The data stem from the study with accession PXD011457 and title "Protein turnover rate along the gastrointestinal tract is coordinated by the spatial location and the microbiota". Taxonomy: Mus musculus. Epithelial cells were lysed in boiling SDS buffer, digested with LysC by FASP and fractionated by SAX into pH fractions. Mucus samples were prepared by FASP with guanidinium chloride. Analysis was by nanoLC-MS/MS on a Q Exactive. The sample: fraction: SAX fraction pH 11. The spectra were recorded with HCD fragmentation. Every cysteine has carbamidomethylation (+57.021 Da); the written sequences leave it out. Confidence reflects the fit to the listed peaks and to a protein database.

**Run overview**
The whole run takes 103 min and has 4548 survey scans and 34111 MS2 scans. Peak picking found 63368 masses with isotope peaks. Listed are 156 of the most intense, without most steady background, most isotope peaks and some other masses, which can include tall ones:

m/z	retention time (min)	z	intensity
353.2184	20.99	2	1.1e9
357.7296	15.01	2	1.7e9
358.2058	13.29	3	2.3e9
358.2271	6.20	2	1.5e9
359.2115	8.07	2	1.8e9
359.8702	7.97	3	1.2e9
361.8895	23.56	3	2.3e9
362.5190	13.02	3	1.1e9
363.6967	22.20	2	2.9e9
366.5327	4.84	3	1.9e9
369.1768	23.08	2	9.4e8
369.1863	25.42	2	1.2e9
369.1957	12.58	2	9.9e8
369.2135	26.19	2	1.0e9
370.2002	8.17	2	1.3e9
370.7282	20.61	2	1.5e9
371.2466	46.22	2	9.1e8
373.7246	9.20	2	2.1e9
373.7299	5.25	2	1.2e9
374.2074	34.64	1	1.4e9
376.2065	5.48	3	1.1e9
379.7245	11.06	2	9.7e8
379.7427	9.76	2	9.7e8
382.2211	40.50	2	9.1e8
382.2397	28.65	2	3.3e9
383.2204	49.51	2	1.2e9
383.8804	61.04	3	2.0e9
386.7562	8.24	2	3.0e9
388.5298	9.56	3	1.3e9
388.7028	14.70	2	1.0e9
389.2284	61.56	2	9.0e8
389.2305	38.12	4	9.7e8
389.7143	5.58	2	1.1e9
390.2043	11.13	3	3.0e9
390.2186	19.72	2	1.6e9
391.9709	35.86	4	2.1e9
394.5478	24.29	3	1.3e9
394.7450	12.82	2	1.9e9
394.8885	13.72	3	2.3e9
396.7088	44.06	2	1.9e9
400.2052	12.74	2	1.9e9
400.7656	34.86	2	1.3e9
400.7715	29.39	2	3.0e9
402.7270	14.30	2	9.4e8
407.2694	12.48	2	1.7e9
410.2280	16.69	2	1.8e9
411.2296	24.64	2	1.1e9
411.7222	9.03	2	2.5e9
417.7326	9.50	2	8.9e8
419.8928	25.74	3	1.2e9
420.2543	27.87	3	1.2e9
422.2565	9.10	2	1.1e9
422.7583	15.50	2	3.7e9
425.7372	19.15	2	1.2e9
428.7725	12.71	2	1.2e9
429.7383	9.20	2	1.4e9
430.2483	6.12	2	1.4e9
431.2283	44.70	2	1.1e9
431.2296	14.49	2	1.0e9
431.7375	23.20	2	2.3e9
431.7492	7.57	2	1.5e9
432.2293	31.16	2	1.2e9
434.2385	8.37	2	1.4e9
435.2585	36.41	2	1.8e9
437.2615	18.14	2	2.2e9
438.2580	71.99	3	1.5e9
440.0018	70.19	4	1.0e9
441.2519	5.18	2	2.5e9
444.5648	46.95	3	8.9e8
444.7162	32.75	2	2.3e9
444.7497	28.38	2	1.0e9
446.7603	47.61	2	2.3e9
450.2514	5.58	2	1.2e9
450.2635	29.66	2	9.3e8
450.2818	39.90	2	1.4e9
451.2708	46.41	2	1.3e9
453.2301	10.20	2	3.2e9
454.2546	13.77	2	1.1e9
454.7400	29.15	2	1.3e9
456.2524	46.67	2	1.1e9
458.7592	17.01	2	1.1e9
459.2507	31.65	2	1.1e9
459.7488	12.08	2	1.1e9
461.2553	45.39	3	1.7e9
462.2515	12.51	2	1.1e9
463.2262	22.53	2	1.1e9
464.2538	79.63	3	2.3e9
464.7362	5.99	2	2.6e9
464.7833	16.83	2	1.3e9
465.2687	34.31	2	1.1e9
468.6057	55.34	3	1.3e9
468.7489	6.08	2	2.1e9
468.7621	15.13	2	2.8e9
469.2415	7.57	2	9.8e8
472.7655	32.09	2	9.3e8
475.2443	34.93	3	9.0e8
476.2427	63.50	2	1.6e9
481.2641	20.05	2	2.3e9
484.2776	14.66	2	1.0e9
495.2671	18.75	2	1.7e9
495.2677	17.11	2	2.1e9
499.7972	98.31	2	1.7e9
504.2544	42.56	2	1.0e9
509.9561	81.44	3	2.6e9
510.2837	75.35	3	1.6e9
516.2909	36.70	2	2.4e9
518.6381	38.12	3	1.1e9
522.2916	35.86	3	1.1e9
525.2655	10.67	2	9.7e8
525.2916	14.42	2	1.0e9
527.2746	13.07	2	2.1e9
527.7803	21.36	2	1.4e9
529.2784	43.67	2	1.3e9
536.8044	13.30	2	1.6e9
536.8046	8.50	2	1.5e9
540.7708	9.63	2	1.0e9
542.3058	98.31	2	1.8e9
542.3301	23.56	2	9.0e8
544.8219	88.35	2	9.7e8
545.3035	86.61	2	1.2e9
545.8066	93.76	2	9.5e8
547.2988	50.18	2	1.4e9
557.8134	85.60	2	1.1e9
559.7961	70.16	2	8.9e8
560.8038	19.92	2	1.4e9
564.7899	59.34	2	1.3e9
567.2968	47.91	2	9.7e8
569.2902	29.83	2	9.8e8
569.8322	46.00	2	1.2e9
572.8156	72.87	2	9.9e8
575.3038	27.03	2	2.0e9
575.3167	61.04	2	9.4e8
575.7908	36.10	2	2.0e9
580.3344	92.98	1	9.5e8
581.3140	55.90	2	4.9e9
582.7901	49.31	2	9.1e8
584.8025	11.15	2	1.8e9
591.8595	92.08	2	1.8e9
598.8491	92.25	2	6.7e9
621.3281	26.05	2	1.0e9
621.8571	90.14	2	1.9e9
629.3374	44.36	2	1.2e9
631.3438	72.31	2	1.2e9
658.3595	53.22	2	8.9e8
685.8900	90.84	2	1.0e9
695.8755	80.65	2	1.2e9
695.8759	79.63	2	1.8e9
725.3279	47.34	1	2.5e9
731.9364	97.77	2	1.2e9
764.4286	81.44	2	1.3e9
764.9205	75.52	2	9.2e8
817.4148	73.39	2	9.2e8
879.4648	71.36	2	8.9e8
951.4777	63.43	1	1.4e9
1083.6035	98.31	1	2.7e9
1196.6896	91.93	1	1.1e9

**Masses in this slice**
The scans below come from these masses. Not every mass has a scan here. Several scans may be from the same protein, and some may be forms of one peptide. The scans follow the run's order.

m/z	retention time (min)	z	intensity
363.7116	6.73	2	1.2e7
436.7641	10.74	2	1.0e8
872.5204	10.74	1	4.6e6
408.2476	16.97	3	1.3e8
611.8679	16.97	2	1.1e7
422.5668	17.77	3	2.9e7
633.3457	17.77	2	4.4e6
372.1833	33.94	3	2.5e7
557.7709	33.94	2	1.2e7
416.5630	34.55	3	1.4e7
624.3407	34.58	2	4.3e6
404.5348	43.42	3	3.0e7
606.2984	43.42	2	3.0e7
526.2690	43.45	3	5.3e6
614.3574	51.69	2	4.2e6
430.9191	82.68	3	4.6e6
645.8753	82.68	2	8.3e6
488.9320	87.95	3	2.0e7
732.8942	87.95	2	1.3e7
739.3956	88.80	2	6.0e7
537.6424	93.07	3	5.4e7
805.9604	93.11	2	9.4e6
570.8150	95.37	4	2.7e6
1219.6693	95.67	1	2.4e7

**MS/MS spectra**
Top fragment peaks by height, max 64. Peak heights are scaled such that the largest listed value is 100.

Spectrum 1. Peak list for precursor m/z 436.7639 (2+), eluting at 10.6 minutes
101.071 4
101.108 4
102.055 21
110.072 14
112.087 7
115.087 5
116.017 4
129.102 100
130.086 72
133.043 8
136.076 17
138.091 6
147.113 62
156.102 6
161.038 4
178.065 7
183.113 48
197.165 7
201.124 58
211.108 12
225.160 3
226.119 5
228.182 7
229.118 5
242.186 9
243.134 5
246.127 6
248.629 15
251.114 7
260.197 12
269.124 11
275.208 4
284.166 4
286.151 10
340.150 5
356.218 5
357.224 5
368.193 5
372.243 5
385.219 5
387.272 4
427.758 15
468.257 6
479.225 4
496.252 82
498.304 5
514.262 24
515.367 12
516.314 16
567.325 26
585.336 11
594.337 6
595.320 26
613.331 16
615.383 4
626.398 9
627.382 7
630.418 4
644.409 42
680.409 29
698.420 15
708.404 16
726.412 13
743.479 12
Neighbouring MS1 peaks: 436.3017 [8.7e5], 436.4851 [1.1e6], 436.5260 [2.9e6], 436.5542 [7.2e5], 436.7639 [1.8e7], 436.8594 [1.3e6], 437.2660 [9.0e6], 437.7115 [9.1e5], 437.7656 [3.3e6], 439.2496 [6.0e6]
Possible sequences:
1. EVERVLK - secure, 99%
Peak identities:
* 147.113 = y1
* 260.197 = y2
* 515.367 = y4
* 644.409 = y5
* 743.479 = y6
* 372.243 = y6++
* 229.118 = b2
* 514.262 = b4
* 613.331 = b5
* 726.412 = b6
* 129.102 = y1-H2O
* 130.086 = y1-NH3
* 242.186 = y2-H2O
* 626.398 = y5-H2O
* 627.382 = y5-NH3
* 211.108 = b2-H2O
* 340.150 = b3-H2O
* 496.252 = b4-H2O
* 248.629 = b4-H2O++
* 595.320 = b5-H2O
* 708.404 = b6-H2O
* 102.055 = a1
* 201.124 = a2
* 585.336 = a5
* 698.420 = a6
* 427.758 = prec-H2O++
* 286.151 = int. ER
* 385.219 = int. VER
* 498.304 = int. ERVL
* 101.108 = imm(K)
* 112.087 = imm(R-NH3)

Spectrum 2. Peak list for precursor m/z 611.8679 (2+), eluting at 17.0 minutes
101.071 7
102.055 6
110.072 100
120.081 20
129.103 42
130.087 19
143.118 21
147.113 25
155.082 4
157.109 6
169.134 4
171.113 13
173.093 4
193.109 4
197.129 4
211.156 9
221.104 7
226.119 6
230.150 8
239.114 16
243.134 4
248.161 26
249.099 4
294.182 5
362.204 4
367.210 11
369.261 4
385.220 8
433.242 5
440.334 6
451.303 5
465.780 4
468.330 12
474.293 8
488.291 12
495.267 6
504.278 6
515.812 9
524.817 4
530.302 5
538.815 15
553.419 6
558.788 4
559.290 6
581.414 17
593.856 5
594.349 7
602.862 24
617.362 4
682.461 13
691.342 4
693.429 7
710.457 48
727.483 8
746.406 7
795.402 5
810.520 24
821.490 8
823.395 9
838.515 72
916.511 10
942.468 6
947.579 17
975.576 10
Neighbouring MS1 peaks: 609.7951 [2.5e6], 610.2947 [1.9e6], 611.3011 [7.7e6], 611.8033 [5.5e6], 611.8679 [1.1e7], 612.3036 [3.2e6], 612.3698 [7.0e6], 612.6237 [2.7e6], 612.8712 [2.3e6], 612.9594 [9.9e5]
Possible sequences:
1. RVLVLEQHTK - secure, 99%
Peak identities:
* 147.113 = y1
* 248.161 = y2
* 385.220 = y3
* 369.261 = b3
* 468.330 = b4
* 581.414 = b5
* 710.457 = b6
* 838.515 = b7
* 975.576 = b8
* 488.291 = b8++
* 538.815 = b9++
* 129.103 = y1-H2O
* 130.087 = y1-NH3
* 230.150 = y2-H2O
* 367.210 = y3-H2O
* 495.267 = y4-H2O
* 524.817 = y9-H2O++
* 451.303 = b4-NH3
* 693.429 = b6-NH3
* 821.490 = b7-NH3
* 530.302 = b9-NH3++
* 440.334 = a4
* 553.419 = a5
* 682.461 = a6
* 810.520 = a7
* 947.579 = a8
* 602.862 = prec-H2O++
* 221.104 = int. HT-H2O
* 239.114 = int. HT
* 243.134 = int. LE
* 101.071 = imm(Q)
* 102.055 = imm(E)
* 110.072 = imm(H)

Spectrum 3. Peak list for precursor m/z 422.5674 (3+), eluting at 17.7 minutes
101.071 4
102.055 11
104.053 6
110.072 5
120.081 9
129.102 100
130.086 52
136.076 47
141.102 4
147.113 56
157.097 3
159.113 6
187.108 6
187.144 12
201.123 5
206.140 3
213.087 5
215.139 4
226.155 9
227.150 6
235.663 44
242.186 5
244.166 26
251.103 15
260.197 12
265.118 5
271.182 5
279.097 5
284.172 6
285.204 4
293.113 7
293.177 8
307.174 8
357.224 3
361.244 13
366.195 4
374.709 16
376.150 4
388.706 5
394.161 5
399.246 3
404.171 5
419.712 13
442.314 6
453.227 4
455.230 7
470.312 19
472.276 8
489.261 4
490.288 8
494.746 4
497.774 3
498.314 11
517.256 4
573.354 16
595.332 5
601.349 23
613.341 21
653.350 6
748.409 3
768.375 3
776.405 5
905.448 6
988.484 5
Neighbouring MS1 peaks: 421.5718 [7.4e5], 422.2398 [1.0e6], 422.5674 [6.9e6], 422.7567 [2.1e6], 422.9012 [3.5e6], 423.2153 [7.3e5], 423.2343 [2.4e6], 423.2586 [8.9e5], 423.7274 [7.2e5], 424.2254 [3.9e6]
Possible sequences:
1. GKRGVDYETLK - secure, 99%
Peak identities:
* 147.113 = y1
* 260.197 = y2
* 361.244 = y3
* 490.288 = y4
* 653.350 = y5
* 768.375 = y6
* 399.246 = b4
* 498.314 = b5
* 613.341 = b6
* 307.174 = b6++
* 776.405 = b7
* 388.706 = b7++
* 905.448 = b8
* 453.227 = b8++
* 129.102 = y1-H2O
* 130.086 = y1-NH3
* 242.186 = y2-H2O
* 472.276 = y4-H2O
* 595.332 = b6-H2O
* 988.484 = b9-H2O
* 494.746 = b9-H2O++
* 748.409 = a7
* 376.150 = int. YET-H2O
* 394.161 = int. YET
* 102.055 = imm(E)
* 136.076 = imm(Y)

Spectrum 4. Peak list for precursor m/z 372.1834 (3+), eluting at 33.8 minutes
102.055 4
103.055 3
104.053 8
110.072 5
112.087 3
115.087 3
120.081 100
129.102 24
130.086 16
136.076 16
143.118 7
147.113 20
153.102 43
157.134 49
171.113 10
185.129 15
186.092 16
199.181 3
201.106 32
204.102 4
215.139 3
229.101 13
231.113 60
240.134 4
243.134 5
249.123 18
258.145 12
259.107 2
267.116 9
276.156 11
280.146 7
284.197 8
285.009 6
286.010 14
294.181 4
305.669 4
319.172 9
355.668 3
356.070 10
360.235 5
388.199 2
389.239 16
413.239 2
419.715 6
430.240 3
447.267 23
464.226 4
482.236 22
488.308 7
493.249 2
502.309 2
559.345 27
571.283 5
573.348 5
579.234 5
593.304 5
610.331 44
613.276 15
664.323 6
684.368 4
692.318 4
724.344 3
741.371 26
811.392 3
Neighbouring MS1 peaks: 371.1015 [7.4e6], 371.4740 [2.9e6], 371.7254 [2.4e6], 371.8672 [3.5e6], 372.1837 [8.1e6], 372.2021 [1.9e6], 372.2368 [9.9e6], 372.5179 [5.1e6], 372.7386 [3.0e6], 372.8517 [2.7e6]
Possible sequences:
1. EFPMYSGRK - secure, 99%
Peak identities:
* 147.113 = y1
* 360.235 = y3
* 447.267 = y4
* 610.331 = y5
* 305.669 = y5++
* 741.371 = y6
* 419.715 = y7++
* 280.146 = y7+++
* 493.249 = y8++
* 129.102 = y1-H2O
* 130.086 = y1-NH3
* 430.240 = y4-NH3
* 593.304 = y5-NH3
* 724.344 = y6-NH3
* 259.107 = b2-H2O
* 102.055 = a1
* 249.123 = a2
* 464.226 = int. YSGR
* 692.318 = int. PMYSGR
* 104.053 = imm(M)
* 112.087 = imm(R-NH3)
* 120.081 = imm(F)
* 136.076 = imm(Y)

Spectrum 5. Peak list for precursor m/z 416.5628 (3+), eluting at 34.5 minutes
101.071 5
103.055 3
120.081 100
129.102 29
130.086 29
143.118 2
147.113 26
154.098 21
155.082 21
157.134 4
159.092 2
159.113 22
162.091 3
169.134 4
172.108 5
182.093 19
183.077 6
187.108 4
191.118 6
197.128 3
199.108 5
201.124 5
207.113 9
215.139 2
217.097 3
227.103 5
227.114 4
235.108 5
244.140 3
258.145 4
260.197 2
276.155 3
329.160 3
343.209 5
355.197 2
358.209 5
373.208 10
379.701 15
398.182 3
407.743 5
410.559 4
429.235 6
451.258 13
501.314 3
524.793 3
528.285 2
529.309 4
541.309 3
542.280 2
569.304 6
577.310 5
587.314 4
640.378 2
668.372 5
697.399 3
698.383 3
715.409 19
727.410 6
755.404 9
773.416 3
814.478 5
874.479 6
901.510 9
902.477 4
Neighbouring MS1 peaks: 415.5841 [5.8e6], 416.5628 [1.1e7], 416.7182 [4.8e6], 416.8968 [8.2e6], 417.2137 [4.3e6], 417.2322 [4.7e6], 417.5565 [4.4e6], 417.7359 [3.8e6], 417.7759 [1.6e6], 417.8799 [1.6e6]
Possible sequences:
1. QAFSVSRVPEK - secure, 99%
Peak identities:
* 147.113 = y1
* 276.155 = y2
* 373.208 = y3
* 187.108 = y3++
* 715.409 = y6
* 358.209 = y6++
* 814.478 = y7
* 407.743 = y7++
* 901.510 = y8
* 451.258 = y8++
* 524.793 = y9++
* 129.102 = y1-H2O
* 130.086 = y1-NH3
* 258.145 = y2-H2O
* 355.197 = y3-H2O
* 697.399 = y6-H2O
* 698.383 = y6-NH3
* 182.093 = b2-H2O
* 183.077 = b2-NH3
* 329.160 = b3-H2O
* 379.701 = b7-H2O++
* 429.235 = b8-H2O++
* 542.280 = b10-H2O++
* 101.071 = a1
* 172.108 = a2
* 410.559 = prec-H2O+++
* 169.134 = int. VP-CO
* 197.128 = int. VP
* 199.108 = int. PE-CO
* 207.113 = int. FS-CO
* 217.097 = int. FS-H2O
* 227.103 = int. PE
* 235.108 = int. FS
* 244.140 = int. SR
* 343.209 = int. VSR
* 120.081 = imm(F)

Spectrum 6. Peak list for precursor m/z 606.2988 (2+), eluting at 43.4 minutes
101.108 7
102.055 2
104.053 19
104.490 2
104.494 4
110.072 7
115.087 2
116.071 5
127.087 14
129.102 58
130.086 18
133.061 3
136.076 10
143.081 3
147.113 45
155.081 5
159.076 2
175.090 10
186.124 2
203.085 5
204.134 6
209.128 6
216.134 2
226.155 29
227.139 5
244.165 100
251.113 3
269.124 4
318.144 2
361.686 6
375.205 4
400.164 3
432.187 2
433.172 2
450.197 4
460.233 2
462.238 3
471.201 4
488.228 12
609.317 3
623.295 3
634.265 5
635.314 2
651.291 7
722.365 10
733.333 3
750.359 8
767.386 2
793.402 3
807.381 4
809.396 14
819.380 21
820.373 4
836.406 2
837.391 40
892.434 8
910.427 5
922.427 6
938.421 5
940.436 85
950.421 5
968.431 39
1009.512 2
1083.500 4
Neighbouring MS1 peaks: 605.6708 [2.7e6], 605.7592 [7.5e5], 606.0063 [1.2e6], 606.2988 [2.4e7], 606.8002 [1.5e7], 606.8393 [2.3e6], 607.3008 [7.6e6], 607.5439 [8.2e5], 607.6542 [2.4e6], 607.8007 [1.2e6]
Possible sequences:
1. AMERYVSMPK - secure, 99%
Peak identities:
* 147.113 = y1
* 244.165 = y2
* 375.205 = y3
* 462.238 = y4
* 1009.512 = y8
* 203.085 = b2
* 488.228 = b4
* 651.291 = b5
* 750.359 = b6
* 837.391 = b7
* 968.431 = b8
* 129.102 = y1-H2O
* 130.086 = y1-NH3
* 226.155 = y2-H2O
* 227.139 = y2-NH3
* 471.201 = b4-NH3
* 634.265 = b5-NH3
* 733.333 = b6-NH3
* 819.380 = b7-H2O
* 820.373 = b7-NH3
* 950.421 = b8-H2O
* 175.090 = a2
* 460.233 = a4
* 623.295 = a5
* 722.365 = a6
* 809.396 = a7
* 940.436 = a8
* 101.108 = imm(K)
* 102.055 = imm(E)
* 104.053 = imm(M)
* 136.076 = imm(Y)

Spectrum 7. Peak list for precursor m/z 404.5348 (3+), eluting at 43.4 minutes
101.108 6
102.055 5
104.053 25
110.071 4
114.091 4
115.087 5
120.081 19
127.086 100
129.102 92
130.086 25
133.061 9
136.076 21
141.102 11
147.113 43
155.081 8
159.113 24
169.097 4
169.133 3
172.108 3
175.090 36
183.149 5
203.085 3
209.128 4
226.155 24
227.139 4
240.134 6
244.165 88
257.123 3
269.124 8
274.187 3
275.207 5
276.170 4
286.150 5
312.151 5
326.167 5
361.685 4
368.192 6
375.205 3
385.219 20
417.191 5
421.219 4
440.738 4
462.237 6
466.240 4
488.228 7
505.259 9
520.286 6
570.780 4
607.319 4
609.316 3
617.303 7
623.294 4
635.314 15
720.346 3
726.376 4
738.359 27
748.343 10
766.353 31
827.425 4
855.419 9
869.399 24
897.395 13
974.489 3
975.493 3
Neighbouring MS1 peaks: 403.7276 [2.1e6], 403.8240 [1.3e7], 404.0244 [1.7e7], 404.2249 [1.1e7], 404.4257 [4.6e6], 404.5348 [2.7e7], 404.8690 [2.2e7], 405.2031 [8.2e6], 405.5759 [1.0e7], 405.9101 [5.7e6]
The same neutral mass as scan 6, at another charge and at about the same time. Shared peaks include scan 6's b2, b4, y1, y2, y3 and y4.
Possible sequences:
1. AMERYVSMPK - secure, 99%
Peak identities:
* 147.113 = y1
* 244.165 = y2
* 375.205 = y3
* 462.237 = y4
* 440.738 = y7++
* 505.259 = y8++
* 570.780 = y9++
* 203.085 = b2
* 488.228 = b4
* 129.102 = y1-H2O
* 130.086 = y1-NH3
* 226.155 = y2-H2O
* 227.139 = y2-NH3
* 175.090 = a2
* 417.191 = int. MER
* 101.108 = imm(K)
* 102.055 = imm(E)
* 104.053 = imm(M)
* 136.076 = imm(Y)

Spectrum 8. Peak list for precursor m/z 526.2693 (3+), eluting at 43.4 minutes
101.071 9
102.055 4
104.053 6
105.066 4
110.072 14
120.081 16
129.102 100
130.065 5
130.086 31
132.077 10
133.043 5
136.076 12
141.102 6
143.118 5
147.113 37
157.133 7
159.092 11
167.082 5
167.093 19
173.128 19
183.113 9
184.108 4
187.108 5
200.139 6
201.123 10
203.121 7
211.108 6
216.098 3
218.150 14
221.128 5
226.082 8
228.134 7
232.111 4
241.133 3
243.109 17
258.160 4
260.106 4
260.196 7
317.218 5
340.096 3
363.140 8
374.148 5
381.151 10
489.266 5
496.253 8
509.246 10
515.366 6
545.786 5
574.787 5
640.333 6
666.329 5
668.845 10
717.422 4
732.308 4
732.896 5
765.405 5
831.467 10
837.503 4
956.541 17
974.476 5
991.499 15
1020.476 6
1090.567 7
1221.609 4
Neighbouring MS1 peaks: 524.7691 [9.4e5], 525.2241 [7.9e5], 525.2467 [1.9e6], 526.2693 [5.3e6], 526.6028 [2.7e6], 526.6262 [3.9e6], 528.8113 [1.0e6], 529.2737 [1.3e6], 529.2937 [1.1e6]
Possible sequences:
1. INQMVCNSDRVLK - secure, 99%
Peak identities:
* 147.113 = y1
* 260.196 = y2
* 515.366 = y4
* 717.422 = y6
* 831.467 = y7
* 991.499 = y8
* 496.253 = y8++
* 1090.567 = y9
* 545.786 = y9++
* 1221.609 = y10
* 228.134 = b2
* 129.102 = y1-H2O
* 130.086 = y1-NH3
* 974.476 = y8-NH3
* 666.329 = y11-H2O++
* 211.108 = b2-NH3
* 200.139 = a2
* 374.148 = int. NQM
* 101.071 = imm(Q)
* 104.053 = imm(M)
* 133.043 = imm(C(cam))

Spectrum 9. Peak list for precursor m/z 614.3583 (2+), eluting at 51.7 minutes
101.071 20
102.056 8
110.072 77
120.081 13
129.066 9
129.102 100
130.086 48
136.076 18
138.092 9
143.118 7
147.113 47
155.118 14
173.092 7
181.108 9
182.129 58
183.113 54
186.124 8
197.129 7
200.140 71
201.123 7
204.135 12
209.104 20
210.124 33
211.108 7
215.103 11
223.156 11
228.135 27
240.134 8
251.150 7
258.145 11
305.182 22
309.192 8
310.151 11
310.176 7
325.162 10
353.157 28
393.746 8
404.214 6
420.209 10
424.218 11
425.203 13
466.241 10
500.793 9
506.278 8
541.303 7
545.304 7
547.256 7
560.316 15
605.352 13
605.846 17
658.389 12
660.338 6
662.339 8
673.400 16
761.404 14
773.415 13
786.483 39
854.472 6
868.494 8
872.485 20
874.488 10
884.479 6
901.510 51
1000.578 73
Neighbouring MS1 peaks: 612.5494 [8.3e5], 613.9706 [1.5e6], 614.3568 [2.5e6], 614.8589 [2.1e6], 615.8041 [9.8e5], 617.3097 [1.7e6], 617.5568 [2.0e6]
Possible sequences:
1. QVVDLIRAGEK - secure, 99%
Peak identities:
* 147.113 = y1
* 404.214 = y4
* 560.316 = y5
* 673.400 = y6
* 786.483 = y7
* 393.746 = y7++
* 901.510 = y8
* 1000.578 = y9
* 500.793 = y9++
* 228.135 = b2
* 541.303 = b10++
* 129.102 = y1-H2O
* 130.086 = y1-NH3
* 258.145 = y2-H2O
* 884.479 = y8-NH3
* 210.124 = b2-H2O
* 211.108 = b2-NH3
* 309.192 = b3-H2O
* 310.176 = b3-NH3
* 424.218 = b4-H2O
* 425.203 = b4-NH3
* 101.071 = a1
* 200.140 = a2
* 605.352 = prec-H2O++
* 605.846 = prec-NH3++
* 129.066 = int. AG
* 215.103 = int. VD
* 102.056 = imm(E)

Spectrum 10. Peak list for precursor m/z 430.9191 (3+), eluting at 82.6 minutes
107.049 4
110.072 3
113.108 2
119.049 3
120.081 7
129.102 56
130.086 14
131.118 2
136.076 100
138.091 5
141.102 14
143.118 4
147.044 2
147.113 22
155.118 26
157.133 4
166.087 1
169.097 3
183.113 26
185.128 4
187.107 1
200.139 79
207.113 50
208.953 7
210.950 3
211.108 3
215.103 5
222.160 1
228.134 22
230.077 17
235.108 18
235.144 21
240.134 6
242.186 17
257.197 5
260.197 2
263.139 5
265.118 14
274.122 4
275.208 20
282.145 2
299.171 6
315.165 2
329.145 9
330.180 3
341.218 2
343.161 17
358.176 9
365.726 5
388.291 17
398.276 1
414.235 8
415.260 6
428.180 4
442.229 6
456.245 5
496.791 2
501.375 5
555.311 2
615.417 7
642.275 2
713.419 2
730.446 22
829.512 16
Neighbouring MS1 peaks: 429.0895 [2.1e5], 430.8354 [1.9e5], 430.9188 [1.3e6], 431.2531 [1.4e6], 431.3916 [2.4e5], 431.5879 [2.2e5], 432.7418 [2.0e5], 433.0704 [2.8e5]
Possible sequences:
1. NLAYVDNILKK - secure, 99%
Peak identities:
* 147.113 = y1
* 275.208 = y2
* 388.291 = y3
* 501.375 = y4
* 615.417 = y5
* 730.446 = y6
* 365.726 = y6++
* 829.512 = y7
* 415.260 = y7++
* 496.791 = y8++
* 228.134 = b2
* 299.171 = b3
* 129.102 = y1-H2O
* 130.086 = y1-NH3
* 257.197 = y2-H2O
* 713.419 = y6-NH3
* 211.108 = b2-NH3
* 282.145 = b3-NH3
* 200.139 = a2
* 157.133 = int. LA-CO
* 185.128 = int. LA
* 187.107 = int. VD-CO
* 207.113 = int. AY-CO
* 215.103 = int. VD
* 230.077 = int. DN
* 235.108 = int. AY
* 235.144 = int. YV-CO
* 242.186 = int. LK
* 263.139 = int. YV
* 329.145 = int. VDN
* 341.218 = int. NIL
* 343.161 = int. DNI
* 442.229 = int. VDNI
* 456.245 = int. DNIL
* 136.076 = imm(Y)

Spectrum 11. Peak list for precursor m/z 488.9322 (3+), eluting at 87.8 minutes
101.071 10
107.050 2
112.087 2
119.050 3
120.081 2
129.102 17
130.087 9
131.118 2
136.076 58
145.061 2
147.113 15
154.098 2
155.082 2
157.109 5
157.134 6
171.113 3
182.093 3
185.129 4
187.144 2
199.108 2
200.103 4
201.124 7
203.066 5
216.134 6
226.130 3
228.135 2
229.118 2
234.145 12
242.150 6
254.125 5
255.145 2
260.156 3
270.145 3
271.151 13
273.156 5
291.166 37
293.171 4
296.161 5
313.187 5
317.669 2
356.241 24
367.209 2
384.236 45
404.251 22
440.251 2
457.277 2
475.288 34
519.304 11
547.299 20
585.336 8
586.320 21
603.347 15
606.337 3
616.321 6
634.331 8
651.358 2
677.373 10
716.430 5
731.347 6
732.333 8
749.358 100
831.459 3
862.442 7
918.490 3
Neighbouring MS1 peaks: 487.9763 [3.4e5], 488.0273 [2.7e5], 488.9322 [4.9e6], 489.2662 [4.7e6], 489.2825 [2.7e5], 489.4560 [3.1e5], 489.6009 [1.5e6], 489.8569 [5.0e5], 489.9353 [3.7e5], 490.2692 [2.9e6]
Possible sequences:
1. RNLYSDLQALGSK - secure, 99%
Peak identities:
* 147.113 = y1
* 234.145 = y2
* 291.166 = y3
* 404.251 = y4
* 475.288 = y5
* 603.347 = y6
* 716.430 = y7
* 831.459 = y8
* 918.490 = y9
* 271.151 = b2
* 384.236 = b3
* 547.299 = b4
* 634.331 = b5
* 317.669 = b5++
* 749.358 = b6
* 862.442 = b7
* 616.321 = b11++
* 129.102 = y1-H2O
* 130.087 = y1-NH3
* 216.134 = y2-H2O
* 273.156 = y3-H2O
* 457.277 = y5-H2O
* 585.336 = y6-H2O
* 586.320 = y6-NH3
* 293.171 = y6-H2O++
* 254.125 = b2-NH3
* 367.209 = b3-NH3
* 731.347 = b6-H2O
* 732.333 = b6-NH3
* 356.241 = a3
* 519.304 = a4
* 606.337 = a5
* 145.061 = int. GS
* 157.134 = int. AL-CO
* 171.113 = int. LG
* 185.129 = int. AL
* 200.103 = int. QA
* 201.124 = int. DL-CO
* 203.066 = int. SD
* 228.135 = int. NL
* 229.118 = int. DL
* 242.150 = int. LQ
* 313.187 = int. LQA
* 101.071 = imm(Q)
* 112.087 = imm(R-NH3)
* 136.076 = imm(Y)

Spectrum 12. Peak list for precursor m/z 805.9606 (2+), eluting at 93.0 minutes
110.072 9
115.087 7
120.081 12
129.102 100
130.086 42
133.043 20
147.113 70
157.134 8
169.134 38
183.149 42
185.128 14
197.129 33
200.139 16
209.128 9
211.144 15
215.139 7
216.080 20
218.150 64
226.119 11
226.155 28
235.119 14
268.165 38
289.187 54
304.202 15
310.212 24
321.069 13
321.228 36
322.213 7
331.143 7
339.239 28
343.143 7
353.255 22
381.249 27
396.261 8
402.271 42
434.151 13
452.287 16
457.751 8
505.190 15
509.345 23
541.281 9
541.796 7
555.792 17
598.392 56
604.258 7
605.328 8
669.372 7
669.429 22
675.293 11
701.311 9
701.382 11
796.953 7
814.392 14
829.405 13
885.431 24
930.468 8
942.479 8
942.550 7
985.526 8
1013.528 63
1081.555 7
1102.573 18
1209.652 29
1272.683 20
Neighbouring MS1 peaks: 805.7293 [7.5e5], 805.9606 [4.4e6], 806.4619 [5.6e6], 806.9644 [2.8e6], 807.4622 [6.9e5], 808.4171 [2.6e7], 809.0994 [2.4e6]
Possible sequences:
1. KPIGLCCIAPVLAAK - secure, 99%
Peak identities:
* 147.113 = y1
* 218.150 = y2
* 289.187 = y3
* 402.271 = y4
* 598.392 = y6
* 669.429 = y7
* 942.550 = y9
* 1102.573 = y10
* 1272.683 = y12
* 226.155 = b2
* 339.239 = b3
* 396.261 = b4
* 509.345 = b5
* 669.372 = b6
* 829.405 = b7
* 1013.528 = b9
* 555.792 = b10++
* 1209.652 = b11
* 605.328 = b11++
* 129.102 = y1-H2O
* 130.086 = y1-NH3
* 200.139 = y2-H2O
* 209.128 = b2-NH3
* 321.228 = b3-H2O
* 322.213 = b3-NH3
* 985.526 = a9
* 796.953 = prec-H2O++
* 157.134 = int. IA-CO
* 169.134 = int. PV-CO
* 183.149 = int. PI-CO
* 185.128 = int. IA
* 197.129 = int. PV
* 211.144 = int. PI
* 268.165 = int. PIG
* 310.212 = int. PVL
* 321.069 = int. CC
* 331.143 = int. GLC
* 381.249 = int. PIGL
* 434.151 = int. LCC
* 452.287 = int. PVLAA
* 505.190 = int. CCIA
* 541.281 = int. PIGLC
* 701.311 = int. PIGLCC
* 133.043 = imm(C(cam))

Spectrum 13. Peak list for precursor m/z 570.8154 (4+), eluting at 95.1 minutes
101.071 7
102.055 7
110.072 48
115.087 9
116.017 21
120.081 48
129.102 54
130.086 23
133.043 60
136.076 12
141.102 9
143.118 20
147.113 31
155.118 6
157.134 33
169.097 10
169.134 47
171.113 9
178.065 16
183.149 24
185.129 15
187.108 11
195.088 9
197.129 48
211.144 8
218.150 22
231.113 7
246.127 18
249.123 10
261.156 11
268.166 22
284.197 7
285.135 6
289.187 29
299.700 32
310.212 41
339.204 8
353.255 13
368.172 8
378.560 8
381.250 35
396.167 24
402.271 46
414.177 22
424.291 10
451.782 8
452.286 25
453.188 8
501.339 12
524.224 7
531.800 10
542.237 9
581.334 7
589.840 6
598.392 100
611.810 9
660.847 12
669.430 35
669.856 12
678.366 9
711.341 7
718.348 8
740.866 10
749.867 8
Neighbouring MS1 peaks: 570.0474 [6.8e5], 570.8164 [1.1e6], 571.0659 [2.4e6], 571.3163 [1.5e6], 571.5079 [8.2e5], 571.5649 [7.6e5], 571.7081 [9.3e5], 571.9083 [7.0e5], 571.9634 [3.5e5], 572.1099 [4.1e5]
Relative to scan 12, the neutral mass is about 669.33 Da heavier. The peaks in common include scan 12's y1, y2, y3, y4, y6 and y7.
Possible sequences:
1. EFHGAKKPIGLCCIAPVLAAK - secure, 99%
Peak identities:
* 147.113 = y1
* 218.150 = y2
* 289.187 = y3
* 402.271 = y4
* 501.339 = y5
* 598.392 = y6
* 299.700 = y6++
* 669.430 = y7
* 414.177 = b3
* 542.237 = b5
* 589.840 = b11++
* 669.856 = b12++
* 749.867 = b13++
* 129.102 = y1-H2O
* 130.086 = y1-NH3
* 396.167 = b3-H2O
* 453.188 = b4-H2O
* 524.224 = b5-H2O
* 660.847 = b12-H2O++
* 740.866 = b13-H2O++
* 102.055 = a1
* 249.123 = a2
* 141.102 = int. AP-CO
* 143.118 = int. IG-CO
* 157.134 = int. IA-CO
* 169.097 = int. AP
* 169.134 = int. PV-CO
* 171.113 = int. IG
* 183.149 = int. PI-CO
* 185.129 = int. IA
* 195.088 = int. HG
* 197.129 = int. PV
* 211.144 = int. PI
* 268.166 = int. PIG
* 284.197 = int. IGL
* 285.135 = int. FH
* 310.212 = int. PVL
* 381.250 = int. PIGL
* 452.286 = int. PVLAA
* 110.072 = imm(H)
* 120.081 = imm(F)
* 133.043 = imm(C(cam))

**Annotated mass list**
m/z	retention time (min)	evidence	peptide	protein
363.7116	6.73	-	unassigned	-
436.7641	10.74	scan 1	EVERVLK	Gatd3
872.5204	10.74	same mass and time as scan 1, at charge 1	EVERVLK	Gatd3
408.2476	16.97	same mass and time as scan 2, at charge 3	RVLVLEQHTK	Retsat
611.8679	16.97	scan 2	RVLVLEQHTK	Retsat
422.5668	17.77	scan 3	GKRGVDYETLK	Retsat
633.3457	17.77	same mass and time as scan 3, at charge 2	GKRGVDYETLK	Retsat
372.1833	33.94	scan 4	EFPMYSGRK	Retsat
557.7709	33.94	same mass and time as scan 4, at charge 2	EFPMYSGRK	Retsat
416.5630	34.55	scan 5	QAFSVSRVPEK	Retsat
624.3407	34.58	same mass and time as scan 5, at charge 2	QAFSVSRVPEK	Retsat
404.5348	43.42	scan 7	AMERYVSMPK	Retsat
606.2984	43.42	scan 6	AMERYVSMPK	Retsat
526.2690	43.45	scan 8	INQMVCNSDRVLK	Rb1
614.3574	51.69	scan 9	QVVDLIRAGEK	Snx27
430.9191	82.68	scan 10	NLAYVDNILKK	Pkn2
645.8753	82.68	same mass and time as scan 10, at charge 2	NLAYVDNILKK	Pkn2
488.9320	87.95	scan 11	RNLYSDLQALGSK	Retsat
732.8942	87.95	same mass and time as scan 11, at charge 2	RNLYSDLQALGSK	Retsat
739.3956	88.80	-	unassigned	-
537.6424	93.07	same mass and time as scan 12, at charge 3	KPIGLCCIAPVLAAK	Gatd3
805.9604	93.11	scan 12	KPIGLCCIAPVLAAK	Gatd3
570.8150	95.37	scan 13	EFHGAKKPIGLCCIAPVLAAK	Gatd3
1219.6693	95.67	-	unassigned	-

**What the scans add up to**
- Scans 1, 12 and 13: 3 peptides of Glutamine amidotransferase-like class 1 domain-containing protein 3, mitochondrial (Gatd3, Q9D172). These scans cover residues 156-183 of its 266 residues.
- Scans 2, 3, 4, 5, 6, 7 and 11: 6 peptides of All-trans-retinol 13,14-reductase (Retsat, Q64FW2). These scans cover residues 56-66, 91-100, 165-173, 418-427, 479-489 and 589-601 of its 609 residues.